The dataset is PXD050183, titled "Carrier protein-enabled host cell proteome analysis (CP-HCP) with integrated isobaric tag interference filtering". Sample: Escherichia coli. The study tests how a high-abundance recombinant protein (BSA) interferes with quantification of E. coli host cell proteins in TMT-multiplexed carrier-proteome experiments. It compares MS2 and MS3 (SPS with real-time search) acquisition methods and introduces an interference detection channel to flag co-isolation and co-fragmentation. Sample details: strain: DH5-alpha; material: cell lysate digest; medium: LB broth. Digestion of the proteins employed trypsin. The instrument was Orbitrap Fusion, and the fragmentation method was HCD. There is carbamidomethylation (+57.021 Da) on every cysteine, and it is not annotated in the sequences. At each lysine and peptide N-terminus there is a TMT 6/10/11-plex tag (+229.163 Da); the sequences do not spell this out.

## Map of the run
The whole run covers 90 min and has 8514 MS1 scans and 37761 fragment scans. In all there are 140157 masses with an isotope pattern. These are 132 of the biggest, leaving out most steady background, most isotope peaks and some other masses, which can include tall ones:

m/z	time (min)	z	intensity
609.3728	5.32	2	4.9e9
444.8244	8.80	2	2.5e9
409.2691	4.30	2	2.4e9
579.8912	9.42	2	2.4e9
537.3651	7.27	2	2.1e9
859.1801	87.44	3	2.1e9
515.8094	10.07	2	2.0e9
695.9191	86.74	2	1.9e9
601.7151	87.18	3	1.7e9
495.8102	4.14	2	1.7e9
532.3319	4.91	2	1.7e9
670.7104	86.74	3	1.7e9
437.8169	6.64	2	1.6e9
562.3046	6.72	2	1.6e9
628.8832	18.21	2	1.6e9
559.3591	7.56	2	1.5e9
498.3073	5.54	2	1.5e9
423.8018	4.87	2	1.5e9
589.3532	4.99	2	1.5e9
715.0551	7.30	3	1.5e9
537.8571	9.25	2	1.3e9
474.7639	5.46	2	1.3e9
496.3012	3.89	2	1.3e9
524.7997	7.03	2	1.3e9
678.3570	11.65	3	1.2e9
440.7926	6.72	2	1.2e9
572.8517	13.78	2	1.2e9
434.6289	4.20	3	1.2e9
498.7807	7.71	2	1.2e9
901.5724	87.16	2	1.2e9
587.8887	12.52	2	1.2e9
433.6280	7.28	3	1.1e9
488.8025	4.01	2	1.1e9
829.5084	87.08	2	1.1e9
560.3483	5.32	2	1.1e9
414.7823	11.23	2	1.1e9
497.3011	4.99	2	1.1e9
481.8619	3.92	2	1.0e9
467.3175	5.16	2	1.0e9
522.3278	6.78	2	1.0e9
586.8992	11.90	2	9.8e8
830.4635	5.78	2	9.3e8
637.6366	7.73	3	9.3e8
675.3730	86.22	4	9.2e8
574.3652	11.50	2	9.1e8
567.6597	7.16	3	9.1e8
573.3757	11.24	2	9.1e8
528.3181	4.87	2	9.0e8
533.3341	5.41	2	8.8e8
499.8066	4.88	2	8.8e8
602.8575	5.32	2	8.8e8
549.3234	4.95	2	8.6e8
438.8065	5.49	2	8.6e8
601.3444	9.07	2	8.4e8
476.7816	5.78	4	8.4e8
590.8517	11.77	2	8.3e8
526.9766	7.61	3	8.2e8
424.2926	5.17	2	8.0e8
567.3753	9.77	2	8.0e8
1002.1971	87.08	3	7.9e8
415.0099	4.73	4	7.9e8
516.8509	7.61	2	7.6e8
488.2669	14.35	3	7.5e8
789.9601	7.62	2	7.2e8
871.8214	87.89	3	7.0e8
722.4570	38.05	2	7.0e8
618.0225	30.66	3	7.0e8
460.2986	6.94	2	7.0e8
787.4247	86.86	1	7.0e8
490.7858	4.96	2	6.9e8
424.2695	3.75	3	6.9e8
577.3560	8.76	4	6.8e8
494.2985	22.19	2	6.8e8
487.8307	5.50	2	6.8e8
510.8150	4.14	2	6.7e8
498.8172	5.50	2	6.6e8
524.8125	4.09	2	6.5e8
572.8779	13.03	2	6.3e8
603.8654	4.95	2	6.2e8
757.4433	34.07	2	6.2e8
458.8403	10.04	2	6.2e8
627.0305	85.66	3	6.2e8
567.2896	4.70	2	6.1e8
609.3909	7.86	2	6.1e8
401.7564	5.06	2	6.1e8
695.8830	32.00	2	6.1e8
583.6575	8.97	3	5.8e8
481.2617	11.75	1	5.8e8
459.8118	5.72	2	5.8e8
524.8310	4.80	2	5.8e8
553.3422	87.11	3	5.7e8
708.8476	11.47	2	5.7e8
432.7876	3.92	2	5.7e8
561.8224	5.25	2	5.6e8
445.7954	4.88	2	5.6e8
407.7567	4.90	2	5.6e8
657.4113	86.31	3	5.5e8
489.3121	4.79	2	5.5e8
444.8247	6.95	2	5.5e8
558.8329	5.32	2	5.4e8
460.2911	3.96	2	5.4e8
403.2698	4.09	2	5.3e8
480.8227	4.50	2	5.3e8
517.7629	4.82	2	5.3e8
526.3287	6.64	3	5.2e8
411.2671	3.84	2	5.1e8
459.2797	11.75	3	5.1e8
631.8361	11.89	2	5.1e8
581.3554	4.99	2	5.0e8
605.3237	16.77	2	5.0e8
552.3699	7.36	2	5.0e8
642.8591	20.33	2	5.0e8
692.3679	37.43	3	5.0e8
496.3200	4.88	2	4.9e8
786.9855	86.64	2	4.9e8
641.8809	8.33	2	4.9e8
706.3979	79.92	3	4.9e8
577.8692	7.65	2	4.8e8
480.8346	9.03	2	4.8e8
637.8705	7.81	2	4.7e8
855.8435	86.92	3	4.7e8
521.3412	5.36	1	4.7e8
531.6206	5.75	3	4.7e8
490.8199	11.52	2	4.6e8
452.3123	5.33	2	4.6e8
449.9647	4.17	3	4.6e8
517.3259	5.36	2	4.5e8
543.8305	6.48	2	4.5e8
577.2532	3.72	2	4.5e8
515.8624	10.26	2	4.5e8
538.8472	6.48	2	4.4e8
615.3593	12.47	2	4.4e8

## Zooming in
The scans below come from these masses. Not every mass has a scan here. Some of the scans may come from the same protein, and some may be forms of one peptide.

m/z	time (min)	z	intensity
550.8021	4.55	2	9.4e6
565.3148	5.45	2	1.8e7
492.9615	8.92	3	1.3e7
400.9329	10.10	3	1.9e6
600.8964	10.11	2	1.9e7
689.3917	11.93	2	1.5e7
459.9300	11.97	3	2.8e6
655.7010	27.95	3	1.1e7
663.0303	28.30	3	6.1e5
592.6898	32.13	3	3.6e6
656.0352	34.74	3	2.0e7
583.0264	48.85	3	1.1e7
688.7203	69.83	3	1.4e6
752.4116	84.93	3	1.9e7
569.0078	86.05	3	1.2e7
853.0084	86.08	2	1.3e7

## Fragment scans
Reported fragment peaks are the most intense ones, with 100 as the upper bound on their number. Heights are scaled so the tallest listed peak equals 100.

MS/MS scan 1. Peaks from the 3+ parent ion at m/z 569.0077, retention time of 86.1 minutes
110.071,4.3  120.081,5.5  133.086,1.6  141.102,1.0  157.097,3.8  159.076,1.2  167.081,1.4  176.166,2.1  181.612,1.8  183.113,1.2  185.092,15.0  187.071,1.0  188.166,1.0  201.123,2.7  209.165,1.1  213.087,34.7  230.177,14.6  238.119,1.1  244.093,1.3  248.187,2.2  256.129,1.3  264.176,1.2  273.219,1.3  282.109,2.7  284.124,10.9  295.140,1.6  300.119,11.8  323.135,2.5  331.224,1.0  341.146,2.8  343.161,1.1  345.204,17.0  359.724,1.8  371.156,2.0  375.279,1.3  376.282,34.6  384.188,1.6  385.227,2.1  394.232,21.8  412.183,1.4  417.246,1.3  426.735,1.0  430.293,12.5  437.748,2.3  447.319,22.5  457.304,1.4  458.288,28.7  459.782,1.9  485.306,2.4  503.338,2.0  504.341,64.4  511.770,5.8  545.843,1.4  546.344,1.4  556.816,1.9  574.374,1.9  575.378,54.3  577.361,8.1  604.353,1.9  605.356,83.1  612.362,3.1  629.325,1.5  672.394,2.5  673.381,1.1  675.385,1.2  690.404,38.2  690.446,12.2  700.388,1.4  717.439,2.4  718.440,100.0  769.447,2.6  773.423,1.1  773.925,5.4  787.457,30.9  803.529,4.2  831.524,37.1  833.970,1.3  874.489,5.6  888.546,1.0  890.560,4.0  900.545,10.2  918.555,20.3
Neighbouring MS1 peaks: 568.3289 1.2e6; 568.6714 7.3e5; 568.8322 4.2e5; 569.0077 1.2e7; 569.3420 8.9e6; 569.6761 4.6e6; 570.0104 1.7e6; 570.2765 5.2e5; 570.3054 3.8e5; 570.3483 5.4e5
Fragment assignments:
376.282  y1 +K
447.319  y2 +A
504.341  y3 +G
575.378  y4 +A
690.404  y5 +D
787.457  y6 +P
394.232  y6 2+
874.489  y7 +S
437.748  y7 2+
345.204  b1 +D
458.288  b2 +I
605.356  b3 +F
718.440  b4 +L
831.524  b5 +L
918.555  b6 +S
672.394  y5-H2O
673.381  y5-NH3
769.447  y6-H2O
385.227  y6-H2O 2+
900.545  b6-H2O
430.293  a2
577.361  a3
690.446  a4
803.529  a5
890.560  a6
157.097  int(SP-CO)
159.076  int(DA-CO)
167.081  int(SP-H2O)
183.113  int(LS-H2O)
185.092  int(SP)
187.071  int(DA)
201.123  int(LS)
213.087  int(PD)
244.093  int(DAG)
282.109  int(SPD-H2O)
284.124  int(PDA)
300.119  int(SPD)
341.146  int(PDAG)
371.156  int(SPDA)
412.183  int(PDAGA)
120.081  imm(F)
Candidates, best first:
1. DIFLLSPDAGAK (90%)

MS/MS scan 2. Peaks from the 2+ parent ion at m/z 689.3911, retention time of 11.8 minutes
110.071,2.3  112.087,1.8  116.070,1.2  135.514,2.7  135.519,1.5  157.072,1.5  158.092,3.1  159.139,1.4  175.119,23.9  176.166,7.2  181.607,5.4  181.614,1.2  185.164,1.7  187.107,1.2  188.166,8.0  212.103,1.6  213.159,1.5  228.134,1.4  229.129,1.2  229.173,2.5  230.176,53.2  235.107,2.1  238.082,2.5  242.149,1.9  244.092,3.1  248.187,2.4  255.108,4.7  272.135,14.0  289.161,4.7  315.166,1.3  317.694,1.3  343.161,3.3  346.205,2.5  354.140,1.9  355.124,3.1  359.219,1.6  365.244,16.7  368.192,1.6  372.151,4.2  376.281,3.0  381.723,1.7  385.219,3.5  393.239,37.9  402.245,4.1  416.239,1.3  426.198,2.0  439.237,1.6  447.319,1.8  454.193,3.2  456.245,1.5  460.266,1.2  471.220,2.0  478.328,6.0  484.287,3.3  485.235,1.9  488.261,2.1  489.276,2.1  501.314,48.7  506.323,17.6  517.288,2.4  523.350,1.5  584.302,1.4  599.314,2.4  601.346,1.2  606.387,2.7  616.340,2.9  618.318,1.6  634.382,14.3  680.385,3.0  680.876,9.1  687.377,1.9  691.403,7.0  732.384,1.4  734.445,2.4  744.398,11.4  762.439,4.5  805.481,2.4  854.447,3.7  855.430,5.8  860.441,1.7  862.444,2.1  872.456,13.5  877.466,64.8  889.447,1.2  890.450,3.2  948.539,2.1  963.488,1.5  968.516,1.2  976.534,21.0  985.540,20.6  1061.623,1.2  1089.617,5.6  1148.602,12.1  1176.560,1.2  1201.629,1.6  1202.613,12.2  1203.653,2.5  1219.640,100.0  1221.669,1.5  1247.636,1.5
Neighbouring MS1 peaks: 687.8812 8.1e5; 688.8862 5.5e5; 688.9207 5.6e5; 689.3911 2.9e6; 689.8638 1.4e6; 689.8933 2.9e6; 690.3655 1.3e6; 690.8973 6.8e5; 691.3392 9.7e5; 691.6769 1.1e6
Fragment assignments:
175.119  y1 +R
289.161  y2 +N
402.245  y3 +I
501.314  y4 +V
616.340  y5 +D
687.377  y6 +A
744.398  y7 +G
872.456  y8 +Q
985.540  y9 +I
506.323  b2 +YI
634.382  b3 +Q
691.403  b4 +G
762.439  b5 +A
877.466  b6 +D
976.534  b7 +V
1089.617  b8 +I
1203.653  b9 +N
158.092  y1-NH3
272.135  y2-NH3
385.219  y3-NH3
484.287  y4-NH3
599.314  y5-NH3
854.447  y8-H2O
855.430  y8-NH3
968.516  y9-NH3
860.441  b6-NH3
478.328  a2
606.387  a3
948.539  a7
1061.623  a8
680.385  parent-H2O 2+
680.876  parent-NH3 2+
185.164  int(VI-CO)
213.159  int(VI)
228.134  int(IN)
242.149  int(IQ)
244.092  int(GAD)
343.161  int(GADV)
372.151  int(QGAD)
112.087  imm(R-NH3)
Candidates, best first:
1. YIQGADVINR (99%)
Protein: Glycerol dehydrogenase (gldA, P0A9S5)

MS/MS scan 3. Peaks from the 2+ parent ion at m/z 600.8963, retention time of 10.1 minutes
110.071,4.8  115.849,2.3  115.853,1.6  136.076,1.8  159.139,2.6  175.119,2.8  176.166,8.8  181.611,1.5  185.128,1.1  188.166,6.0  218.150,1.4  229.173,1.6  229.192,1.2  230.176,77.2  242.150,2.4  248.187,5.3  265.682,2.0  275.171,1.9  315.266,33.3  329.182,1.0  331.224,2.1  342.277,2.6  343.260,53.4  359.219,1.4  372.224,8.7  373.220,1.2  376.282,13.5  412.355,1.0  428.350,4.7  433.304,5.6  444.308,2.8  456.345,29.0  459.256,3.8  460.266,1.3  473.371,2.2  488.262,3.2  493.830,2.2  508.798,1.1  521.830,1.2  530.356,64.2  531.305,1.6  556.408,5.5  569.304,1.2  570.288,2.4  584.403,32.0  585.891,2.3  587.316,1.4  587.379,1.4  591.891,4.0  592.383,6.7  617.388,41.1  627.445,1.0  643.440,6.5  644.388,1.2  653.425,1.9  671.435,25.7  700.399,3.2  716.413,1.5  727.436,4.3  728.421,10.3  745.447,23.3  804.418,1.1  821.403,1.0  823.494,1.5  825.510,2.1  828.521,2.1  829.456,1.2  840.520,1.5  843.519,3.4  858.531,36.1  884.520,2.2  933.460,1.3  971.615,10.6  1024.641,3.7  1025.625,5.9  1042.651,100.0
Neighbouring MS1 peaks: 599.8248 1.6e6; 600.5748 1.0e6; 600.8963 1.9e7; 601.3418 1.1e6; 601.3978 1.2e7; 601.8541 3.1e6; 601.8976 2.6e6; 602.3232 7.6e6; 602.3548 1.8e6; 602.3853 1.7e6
Fragment assignments:
376.282  y1 +K
433.304  y2 +G
530.356  y3 +P
617.388  y4 +S
745.447  y5 +Q
373.220  y5 2+
858.531  y6 +I
343.260  b1 +I
456.345  b2 +I
584.403  b3 +Q
671.435  b4 +S
825.510  b6 +PG
727.436  y5-H2O
728.421  y5-NH3
840.520  y6-H2O
653.425  b4-H2O
315.266  a1
428.350  a2
556.408  a3
643.440  a4
591.891  parent-H2O 2+
592.383  parent-NH3 2+
Candidates, best first:
1. IIQSPGK (99%)
Protein: Glycerol dehydrogenase (gldA, P0A9S5)

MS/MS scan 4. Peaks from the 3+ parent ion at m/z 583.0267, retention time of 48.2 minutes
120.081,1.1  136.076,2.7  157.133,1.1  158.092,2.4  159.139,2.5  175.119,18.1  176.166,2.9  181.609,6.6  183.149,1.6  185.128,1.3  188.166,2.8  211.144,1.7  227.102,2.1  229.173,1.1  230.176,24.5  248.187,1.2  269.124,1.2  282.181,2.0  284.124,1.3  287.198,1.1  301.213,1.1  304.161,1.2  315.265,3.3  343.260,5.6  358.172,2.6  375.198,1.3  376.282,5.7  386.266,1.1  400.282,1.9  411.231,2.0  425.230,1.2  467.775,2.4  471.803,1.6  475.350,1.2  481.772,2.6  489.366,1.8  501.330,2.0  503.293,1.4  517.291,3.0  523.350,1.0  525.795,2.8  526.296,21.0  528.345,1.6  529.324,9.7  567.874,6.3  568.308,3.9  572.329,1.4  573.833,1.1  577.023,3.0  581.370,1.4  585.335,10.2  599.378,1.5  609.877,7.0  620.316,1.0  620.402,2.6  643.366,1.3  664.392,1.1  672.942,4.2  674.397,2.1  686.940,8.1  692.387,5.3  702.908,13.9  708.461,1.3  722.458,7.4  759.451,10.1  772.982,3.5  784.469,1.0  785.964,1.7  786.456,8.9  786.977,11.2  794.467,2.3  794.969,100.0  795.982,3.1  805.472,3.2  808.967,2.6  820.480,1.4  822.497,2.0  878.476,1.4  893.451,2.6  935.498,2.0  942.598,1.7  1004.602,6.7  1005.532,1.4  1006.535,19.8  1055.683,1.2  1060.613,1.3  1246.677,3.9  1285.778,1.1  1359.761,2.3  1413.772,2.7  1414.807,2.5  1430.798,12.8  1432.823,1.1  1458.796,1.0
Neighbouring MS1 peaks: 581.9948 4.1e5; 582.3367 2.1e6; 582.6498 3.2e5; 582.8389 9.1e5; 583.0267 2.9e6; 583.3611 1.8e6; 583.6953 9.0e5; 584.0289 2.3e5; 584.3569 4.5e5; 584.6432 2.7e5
Fragment assignments:
175.119  y1 +R
304.161  y2 +E
375.198  y3 +A
585.335  y5 +PL
942.598  y6 +K
471.803  y6 2+
1055.683  y7 +L
528.345  y7 2+
609.877  y8 2+ +Y
674.397  y9 2+ +E
702.908  y10 2+ +G
343.260  b1 +L
400.282  b2 +G
529.324  b3 +E
692.387  b4 +Y
805.472  b5 +L
686.940  b8 2+ +KPL
722.458  b9 2+ +A
786.977  b10 2+ +E
158.092  y1-NH3
358.172  y3-NH3
568.308  y5-NH3
315.265  a1
501.330  a3
664.392  a4
577.023  parent-H2O 3+
282.181  int(PLA)
136.076  imm(Y)
Candidates, best first:
1. LGEYLKPLAER (99%)
Protein: Glycerol dehydrogenase (gldA, P0A9S5)

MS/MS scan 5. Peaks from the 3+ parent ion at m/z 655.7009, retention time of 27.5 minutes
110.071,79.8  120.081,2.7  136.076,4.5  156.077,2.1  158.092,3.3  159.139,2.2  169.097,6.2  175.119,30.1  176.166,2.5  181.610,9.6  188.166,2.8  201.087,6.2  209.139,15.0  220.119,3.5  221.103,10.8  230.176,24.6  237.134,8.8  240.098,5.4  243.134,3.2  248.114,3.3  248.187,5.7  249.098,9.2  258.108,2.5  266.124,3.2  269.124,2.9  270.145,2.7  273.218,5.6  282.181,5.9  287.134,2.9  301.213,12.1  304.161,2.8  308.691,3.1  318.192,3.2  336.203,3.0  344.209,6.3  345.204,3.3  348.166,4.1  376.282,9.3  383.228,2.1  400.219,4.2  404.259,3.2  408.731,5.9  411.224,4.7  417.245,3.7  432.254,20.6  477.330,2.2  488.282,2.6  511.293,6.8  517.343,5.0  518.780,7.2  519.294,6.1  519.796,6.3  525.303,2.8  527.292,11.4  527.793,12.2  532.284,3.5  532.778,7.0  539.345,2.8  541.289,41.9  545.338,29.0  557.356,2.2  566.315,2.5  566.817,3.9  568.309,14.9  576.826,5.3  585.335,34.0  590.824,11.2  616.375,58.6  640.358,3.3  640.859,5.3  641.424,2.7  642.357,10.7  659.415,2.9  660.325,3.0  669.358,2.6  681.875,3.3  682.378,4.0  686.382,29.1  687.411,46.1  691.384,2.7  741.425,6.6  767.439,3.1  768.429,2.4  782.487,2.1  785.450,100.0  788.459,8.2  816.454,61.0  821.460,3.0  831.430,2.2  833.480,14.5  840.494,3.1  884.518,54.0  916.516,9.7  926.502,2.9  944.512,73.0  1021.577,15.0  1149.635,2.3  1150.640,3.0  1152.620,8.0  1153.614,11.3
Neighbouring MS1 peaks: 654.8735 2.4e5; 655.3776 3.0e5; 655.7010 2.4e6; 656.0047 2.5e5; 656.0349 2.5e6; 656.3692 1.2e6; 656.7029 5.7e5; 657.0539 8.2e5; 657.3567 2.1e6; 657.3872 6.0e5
Fragment assignments:
175.119  y1 +R
304.161  y2 +E
417.245  y3 +L
488.282  y4 +A
585.335  y5 +P
686.382  y6 +T
785.450  y7 +V
884.518  y8 +V
1021.577  y9 +H
511.293  y9 2+
1149.635  y10 +Q
545.338  b3 +AML
616.375  b4 +A
687.411  b5 +A
816.454  b6 +E
944.512  b7 +Q
541.289  b8 2+ +H
590.824  b9 2+ +V
640.358  b10 2+ +V
158.092  y1-NH3
287.134  y2-NH3
400.219  y3-NH3
568.309  y5-NH3
669.358  y6-NH3
767.439  y7-H2O
768.429  y7-NH3
566.315  y10-H2O 2+
926.502  b7-H2O
532.284  b8-H2O 2+
532.778  b8-NH3 2+
681.875  b11-H2O 2+
659.415  a5
788.459  a6
916.516  a7
169.097  int(PA)
201.087  int(AE)
209.139  int(HV-CO)
237.134  int(HV)
240.098  int(EQ-H2O)
243.134  int(LE)
258.108  int(EQ)
266.124  int(QH)
270.145  int(TPA)
282.181  int(PAL)
336.203  int(HVV)
383.228  int(TPAL)
411.224  int(PALE)
110.071  imm(H)
682.378  b11-H2O 2+ 13C
1150.640  y10 13C
Candidates, best first:
1. AMLAAEQHVVTPALER (99%)
Protein: Glycerol dehydrogenase (gldA, P0A9S5)

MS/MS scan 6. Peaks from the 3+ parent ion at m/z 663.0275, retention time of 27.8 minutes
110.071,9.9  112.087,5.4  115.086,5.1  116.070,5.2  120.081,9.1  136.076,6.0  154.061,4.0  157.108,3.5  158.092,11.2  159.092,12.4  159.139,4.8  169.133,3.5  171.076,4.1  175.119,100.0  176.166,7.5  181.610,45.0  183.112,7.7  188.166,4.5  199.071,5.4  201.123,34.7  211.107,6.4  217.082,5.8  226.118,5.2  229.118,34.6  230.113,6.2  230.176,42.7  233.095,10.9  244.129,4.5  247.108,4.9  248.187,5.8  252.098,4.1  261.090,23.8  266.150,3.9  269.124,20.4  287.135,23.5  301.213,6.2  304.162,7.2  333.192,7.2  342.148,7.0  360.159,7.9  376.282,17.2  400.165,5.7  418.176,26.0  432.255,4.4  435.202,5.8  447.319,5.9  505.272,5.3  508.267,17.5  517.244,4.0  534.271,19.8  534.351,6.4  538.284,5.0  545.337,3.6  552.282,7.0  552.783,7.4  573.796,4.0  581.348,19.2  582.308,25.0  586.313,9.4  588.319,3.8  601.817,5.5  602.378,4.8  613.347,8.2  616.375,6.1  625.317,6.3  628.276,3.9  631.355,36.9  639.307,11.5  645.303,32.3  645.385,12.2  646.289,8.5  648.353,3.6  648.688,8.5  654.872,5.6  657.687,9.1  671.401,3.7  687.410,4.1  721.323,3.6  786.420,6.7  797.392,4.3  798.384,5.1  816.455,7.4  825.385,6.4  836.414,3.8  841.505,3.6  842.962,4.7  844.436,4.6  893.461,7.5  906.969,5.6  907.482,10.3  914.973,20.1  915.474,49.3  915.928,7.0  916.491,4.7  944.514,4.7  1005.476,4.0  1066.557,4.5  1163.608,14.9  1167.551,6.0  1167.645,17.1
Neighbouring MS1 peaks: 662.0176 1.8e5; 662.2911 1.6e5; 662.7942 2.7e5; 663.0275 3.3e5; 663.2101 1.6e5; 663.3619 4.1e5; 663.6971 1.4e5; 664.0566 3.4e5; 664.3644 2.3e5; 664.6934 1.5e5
Fragment assignments: none
Candidates, best first: unknown

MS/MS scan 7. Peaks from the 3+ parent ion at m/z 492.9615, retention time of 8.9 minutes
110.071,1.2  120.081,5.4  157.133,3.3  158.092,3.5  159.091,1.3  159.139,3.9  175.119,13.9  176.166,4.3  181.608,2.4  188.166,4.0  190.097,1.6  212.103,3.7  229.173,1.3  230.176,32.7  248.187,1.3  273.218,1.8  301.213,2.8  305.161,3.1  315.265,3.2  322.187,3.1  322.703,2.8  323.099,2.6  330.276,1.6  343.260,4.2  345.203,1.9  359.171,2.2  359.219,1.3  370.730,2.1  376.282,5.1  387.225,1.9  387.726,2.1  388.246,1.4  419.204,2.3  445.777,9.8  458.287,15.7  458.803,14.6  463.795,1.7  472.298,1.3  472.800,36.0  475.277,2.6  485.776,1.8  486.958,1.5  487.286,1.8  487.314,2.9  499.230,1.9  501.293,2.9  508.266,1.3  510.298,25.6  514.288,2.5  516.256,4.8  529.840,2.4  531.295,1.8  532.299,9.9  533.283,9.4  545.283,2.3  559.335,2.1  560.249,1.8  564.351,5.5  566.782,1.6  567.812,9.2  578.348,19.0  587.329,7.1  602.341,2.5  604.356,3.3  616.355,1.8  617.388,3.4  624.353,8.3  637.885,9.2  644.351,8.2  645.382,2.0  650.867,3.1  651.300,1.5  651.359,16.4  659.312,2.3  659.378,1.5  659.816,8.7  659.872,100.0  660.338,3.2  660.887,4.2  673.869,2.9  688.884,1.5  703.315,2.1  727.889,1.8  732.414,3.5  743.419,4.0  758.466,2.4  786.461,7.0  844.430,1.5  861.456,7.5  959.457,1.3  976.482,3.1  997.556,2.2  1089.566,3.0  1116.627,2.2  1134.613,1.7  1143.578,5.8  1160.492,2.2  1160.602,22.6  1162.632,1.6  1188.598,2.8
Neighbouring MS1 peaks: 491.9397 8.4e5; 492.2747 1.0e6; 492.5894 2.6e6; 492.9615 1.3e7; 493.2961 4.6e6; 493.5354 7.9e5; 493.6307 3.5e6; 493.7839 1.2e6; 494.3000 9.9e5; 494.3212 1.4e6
Fragment assignments:
175.119  y1 +R
322.187  y2 +F
533.283  y4 +PN
445.777  y5 2+ +K
510.298  y6 2+ +E
1134.613  y7 +D
567.812  y7 2+
343.260  b1 +I
458.287  b2 +D
587.329  b3 +E
472.800  b4 2+ +K
578.348  b6 2+ +PN
158.092  y1-NH3
305.161  y2-NH3
419.204  y3-NH3
516.256  y4-NH3
501.293  y6-H2O 2+
1116.627  y7-H2O
463.795  b4-H2O 2+
315.265  a1
559.335  a3
486.958  parent-H2O 3+
487.286  parent-NH3 3+
359.171  int(PNF)
602.341  int(DEK)
120.081  imm(F)
Candidates, best first:
1. IDEKPNFR (99%)
Protein: Riboflavin synthase (ribC, P0AFU8)

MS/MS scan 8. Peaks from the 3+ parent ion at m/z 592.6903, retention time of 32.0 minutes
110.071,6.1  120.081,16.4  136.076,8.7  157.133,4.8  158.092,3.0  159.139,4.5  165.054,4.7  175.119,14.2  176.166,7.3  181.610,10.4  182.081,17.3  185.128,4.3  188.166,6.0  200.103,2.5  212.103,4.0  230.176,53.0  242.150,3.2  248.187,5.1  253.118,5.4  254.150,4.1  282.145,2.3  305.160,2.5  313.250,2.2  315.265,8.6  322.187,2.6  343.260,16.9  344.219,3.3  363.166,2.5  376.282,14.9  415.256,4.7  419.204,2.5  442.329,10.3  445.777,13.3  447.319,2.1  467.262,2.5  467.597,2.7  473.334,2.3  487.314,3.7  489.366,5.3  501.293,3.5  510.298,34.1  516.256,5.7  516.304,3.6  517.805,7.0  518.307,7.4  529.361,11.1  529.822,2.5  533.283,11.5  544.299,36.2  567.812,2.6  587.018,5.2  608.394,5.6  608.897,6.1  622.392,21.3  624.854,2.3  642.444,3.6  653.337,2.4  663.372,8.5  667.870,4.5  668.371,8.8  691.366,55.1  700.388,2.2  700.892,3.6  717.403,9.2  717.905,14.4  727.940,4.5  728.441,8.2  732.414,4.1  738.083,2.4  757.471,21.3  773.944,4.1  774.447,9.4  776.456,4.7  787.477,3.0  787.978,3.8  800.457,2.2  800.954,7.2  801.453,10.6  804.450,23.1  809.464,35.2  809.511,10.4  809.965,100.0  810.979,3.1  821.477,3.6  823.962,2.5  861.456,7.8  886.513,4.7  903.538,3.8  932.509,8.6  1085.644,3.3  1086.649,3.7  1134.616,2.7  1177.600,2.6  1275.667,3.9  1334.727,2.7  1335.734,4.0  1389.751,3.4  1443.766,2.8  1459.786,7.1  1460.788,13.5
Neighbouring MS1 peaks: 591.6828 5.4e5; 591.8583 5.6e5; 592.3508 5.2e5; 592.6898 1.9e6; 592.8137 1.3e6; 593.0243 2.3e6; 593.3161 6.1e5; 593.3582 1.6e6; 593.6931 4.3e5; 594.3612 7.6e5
Relative to scan 7, this peptide measures about 299.19 Da heavier. Shared peaks include scan 7's b1, y1, y2, y4, y5 2+, y6 2+, y7 and y7 2+. Moved by the same mass, divided by the ion's charge: that scan's b2 to 757.471 (b5 here), b3 to 886.513 (b6 here), b4 2+ to 622.392 (b7 2+ here), b6 2+ to 727.940 (b9 2+ here).
Fragment assignments:
175.119  y1 +R
322.187  y2 +F
533.283  y4 +PN
445.777  y5 2+ +K
510.298  y6 2+ +E
1134.616  y7 +D
567.812  y7 2+
1334.727  y9 +SI
667.870  y9 2+
717.403  y10 2+ +V
343.260  b1 +L
442.329  b2 +V
529.361  b3 +S
642.444  b4 +I
757.471  b5 +D
886.513  b6 +E
622.392  b7 2+ +K
727.940  b9 2+ +PN
158.092  y1-NH3
305.160  y2-NH3
419.204  y3-NH3
516.256  y4-NH3
501.293  y6-H2O 2+
315.265  a1
587.018  parent-NH3 3+
120.081  imm(F)
717.905  y10 2+ 13C
1335.734  y9 13C
Candidates, best first:
1. LVSIDEKPNFR (99%)
Protein: Riboflavin synthase (ribC, P0AFU8)

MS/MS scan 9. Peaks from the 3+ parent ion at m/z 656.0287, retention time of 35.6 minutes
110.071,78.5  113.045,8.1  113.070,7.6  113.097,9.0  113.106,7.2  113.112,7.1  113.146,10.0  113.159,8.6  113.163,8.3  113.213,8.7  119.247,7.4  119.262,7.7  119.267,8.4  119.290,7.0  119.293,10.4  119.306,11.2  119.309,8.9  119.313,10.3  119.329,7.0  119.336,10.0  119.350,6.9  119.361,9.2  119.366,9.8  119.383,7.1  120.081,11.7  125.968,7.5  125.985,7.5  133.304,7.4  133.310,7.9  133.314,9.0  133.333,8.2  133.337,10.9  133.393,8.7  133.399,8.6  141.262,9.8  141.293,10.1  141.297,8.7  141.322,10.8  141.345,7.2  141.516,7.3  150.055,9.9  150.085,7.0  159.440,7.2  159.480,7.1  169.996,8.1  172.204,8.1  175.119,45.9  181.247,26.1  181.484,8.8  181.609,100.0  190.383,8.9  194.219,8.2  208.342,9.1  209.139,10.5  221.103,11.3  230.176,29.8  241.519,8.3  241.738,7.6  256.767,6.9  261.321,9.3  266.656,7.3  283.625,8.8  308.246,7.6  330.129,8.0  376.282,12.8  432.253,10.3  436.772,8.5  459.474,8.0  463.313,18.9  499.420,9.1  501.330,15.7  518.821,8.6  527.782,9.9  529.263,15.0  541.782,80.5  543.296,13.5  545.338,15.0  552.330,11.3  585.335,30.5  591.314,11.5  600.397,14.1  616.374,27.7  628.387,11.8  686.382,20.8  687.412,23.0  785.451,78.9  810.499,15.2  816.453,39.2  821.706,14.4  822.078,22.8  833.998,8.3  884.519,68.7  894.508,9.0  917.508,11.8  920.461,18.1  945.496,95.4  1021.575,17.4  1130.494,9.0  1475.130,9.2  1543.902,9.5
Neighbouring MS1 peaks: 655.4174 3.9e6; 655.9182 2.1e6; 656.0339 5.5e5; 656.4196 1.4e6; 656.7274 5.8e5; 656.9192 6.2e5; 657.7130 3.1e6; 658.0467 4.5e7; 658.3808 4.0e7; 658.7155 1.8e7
Relative to scan 5, this peptide measures about 0.98 Da heavier. The peaks in common include that scan's b5, b6, y1, y5, y6, y7, y8 and y9. Shifted by that mass, divided by the ion's charge: scan 5's b7 to 945.496, b8 2+ to 541.782, b9 2+ to 591.314.
Fragment assignments:
175.119  y1 +R
585.335  y5
686.382  y6 +T
785.451  y7 +V
884.519  y8 +V
1021.575  y9 +H
432.253  b2 +AM
545.338  b3 +L
616.374  b4 +A
687.412  b5 +A
816.453  b6 +E
945.496  b7 +Q[Deamidated]
541.782  b8 2+ +H
591.314  b9 2+ +V
330.129  int(AEQ[Deamidated])
110.071  imm(H)
Candidates, best first:
1. AMLAAEQ[Deamidated]HVVTPALER (99%)
Protein: Glycerol dehydrogenase (gldA, P0A9S5)

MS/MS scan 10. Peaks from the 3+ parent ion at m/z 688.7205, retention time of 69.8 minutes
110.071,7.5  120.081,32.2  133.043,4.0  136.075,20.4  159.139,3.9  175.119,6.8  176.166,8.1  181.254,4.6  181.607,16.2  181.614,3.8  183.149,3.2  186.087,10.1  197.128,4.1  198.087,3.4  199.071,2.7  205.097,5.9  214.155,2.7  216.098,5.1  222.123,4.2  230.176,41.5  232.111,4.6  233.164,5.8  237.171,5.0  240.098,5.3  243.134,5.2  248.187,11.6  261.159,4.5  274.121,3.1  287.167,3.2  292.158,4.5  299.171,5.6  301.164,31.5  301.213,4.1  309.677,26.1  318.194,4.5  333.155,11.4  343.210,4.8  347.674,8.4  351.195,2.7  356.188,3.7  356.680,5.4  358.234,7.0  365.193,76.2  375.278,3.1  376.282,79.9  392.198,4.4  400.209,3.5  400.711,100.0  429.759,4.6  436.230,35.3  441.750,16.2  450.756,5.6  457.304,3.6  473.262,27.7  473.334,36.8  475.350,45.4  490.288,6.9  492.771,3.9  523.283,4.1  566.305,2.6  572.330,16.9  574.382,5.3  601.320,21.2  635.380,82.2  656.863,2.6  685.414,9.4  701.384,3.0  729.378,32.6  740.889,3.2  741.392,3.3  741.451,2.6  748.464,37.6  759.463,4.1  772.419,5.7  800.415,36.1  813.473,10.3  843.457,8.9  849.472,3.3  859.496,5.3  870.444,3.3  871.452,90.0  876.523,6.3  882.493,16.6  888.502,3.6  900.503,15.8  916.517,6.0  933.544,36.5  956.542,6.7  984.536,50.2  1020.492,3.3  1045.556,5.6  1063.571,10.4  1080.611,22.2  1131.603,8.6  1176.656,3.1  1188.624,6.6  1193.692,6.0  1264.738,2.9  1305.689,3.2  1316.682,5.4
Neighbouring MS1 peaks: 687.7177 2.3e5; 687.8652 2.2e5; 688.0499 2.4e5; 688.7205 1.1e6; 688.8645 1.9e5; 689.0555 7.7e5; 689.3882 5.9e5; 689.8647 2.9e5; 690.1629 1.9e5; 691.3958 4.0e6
Fragment assignments:
376.282  y1 +K
473.334  y2 +P
237.171  y2 2+
574.382  y3 +T
759.463  y5 +AN
888.502  y6 +E
358.234  b1 +Q
457.304  b2 +V
572.330  b3 +D
685.414  b4 +L
813.473  b5 +Q
900.503  b6 +S
1063.571  b7 +Y
1176.656  b8 +L
1305.689  b9 +E
741.451  y5-H2O
882.493  b6-H2O
1045.556  b7-H2O
136.075  imm(Y)
Candidates, best first:
1. QVDLQSYLEANTPK (99%)
Protein: Formate dehydrogenase, nitrate-inducible, major subunit (fdnG, P24183)

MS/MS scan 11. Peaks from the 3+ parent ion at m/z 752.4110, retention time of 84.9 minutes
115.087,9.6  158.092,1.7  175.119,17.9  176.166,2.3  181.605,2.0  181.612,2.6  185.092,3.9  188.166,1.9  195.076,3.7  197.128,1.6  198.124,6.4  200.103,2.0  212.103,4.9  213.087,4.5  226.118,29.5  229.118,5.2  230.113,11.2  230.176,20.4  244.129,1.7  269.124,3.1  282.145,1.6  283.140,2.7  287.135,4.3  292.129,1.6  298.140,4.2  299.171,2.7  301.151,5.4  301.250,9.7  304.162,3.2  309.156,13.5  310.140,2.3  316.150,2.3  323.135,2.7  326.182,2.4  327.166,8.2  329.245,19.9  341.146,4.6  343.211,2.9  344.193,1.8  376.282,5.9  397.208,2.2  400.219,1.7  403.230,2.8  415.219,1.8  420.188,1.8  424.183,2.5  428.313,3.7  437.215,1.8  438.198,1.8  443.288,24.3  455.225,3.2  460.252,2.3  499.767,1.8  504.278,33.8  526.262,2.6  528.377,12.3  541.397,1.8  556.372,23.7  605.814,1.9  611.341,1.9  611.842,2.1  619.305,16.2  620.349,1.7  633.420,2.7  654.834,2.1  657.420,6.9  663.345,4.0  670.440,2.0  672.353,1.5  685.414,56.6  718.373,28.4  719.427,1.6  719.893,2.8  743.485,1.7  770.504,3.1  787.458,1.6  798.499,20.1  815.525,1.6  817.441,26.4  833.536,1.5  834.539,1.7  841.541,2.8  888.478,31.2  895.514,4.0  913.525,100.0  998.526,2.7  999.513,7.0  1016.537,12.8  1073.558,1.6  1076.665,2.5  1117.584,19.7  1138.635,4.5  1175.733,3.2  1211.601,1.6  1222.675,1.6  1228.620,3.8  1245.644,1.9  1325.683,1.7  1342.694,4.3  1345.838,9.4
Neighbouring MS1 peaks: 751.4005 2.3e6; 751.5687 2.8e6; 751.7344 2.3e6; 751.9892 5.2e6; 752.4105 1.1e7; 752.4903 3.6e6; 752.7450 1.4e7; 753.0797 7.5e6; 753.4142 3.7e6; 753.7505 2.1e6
Fragment assignments:
175.119  y1 +R
304.162  y2 +E
403.230  y3 +V
504.278  y4 +T
619.305  y5 +D
718.373  y6 +V
817.441  y7 +V
888.478  y8 +A
1016.537  y9 +Q
1117.584  y10 +T
1245.644  y11 +Q
1342.694  y12 +P
685.414  b4
798.499  b5 +I
913.525  b6 +D
1138.635  b8 +PQ
158.092  y1-NH3
287.135  y2-NH3
244.129  y4-NH3 2+
301.151  y5-H2O 2+
400.219  y7-H2O 2+
998.526  y9-H2O
999.513  y9-NH3
499.767  y9-H2O 2+
1228.620  y11-NH3
663.345  y12-NH3 2+
895.514  b6-H2O
185.092  int(DP-CO)
198.124  int(PQ-CO)
200.103  int(QA)
212.103  int(QT-H2O)
213.087  int(DP)
226.118  int(PQ)
229.118  int(ID)
230.113  int(QT)
298.140  int(VDT-H2O)
299.171  int(QAV)
309.156  int(PQT-H2O)
316.150  int(VDT)
327.166  int(PQT)
341.146  int(DPQ)
415.219  int(VVDT)
455.225  int(PQTQ)
526.262  int(PQTQA)
Candidates, best first:
1. VNIEIDPQTQAVVDTVER (99%)
Protein: Riboflavin synthase (ribC, P0AFU8)

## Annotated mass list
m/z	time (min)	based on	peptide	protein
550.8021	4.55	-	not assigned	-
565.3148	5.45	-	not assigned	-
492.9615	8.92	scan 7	IDEKPNFR	ribC
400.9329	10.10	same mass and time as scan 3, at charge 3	IIQSPGK	gldA
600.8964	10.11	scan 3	IIQSPGK	gldA
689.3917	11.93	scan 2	YIQGADVINR	gldA
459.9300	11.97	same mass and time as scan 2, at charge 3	YIQGADVINR	gldA
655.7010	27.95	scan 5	AMLAAEQHVVTPALER	gldA
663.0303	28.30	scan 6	not assigned	-
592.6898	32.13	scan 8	LVSIDEKPNFR	ribC
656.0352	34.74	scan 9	AMLAAEQ[Deamidated]HVVTPALER	gldA
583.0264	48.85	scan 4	LGEYLKPLAER	gldA
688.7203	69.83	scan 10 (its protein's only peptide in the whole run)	QVDLQSYLEANTPK	fdnG (rests on one peptide)
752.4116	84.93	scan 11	VNIEIDPQTQAVVDTVER	ribC
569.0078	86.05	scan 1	DIFLLSPDAGAK	-
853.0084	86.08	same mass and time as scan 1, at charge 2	DIFLLSPDAGAK	-

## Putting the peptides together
- Scans 2, 3, 4, 5 and 9: 4 peptides of Glycerol dehydrogenase (gldA, P0A9S5). These scans cover residues 4-31 and 217-232 of its 367 residues.
- Scans 7, 8 and 11: 3 peptides of Riboflavin synthase (ribC, P0AFU8). These scans cover residues 12-22 and 180-197 of its 213 residues.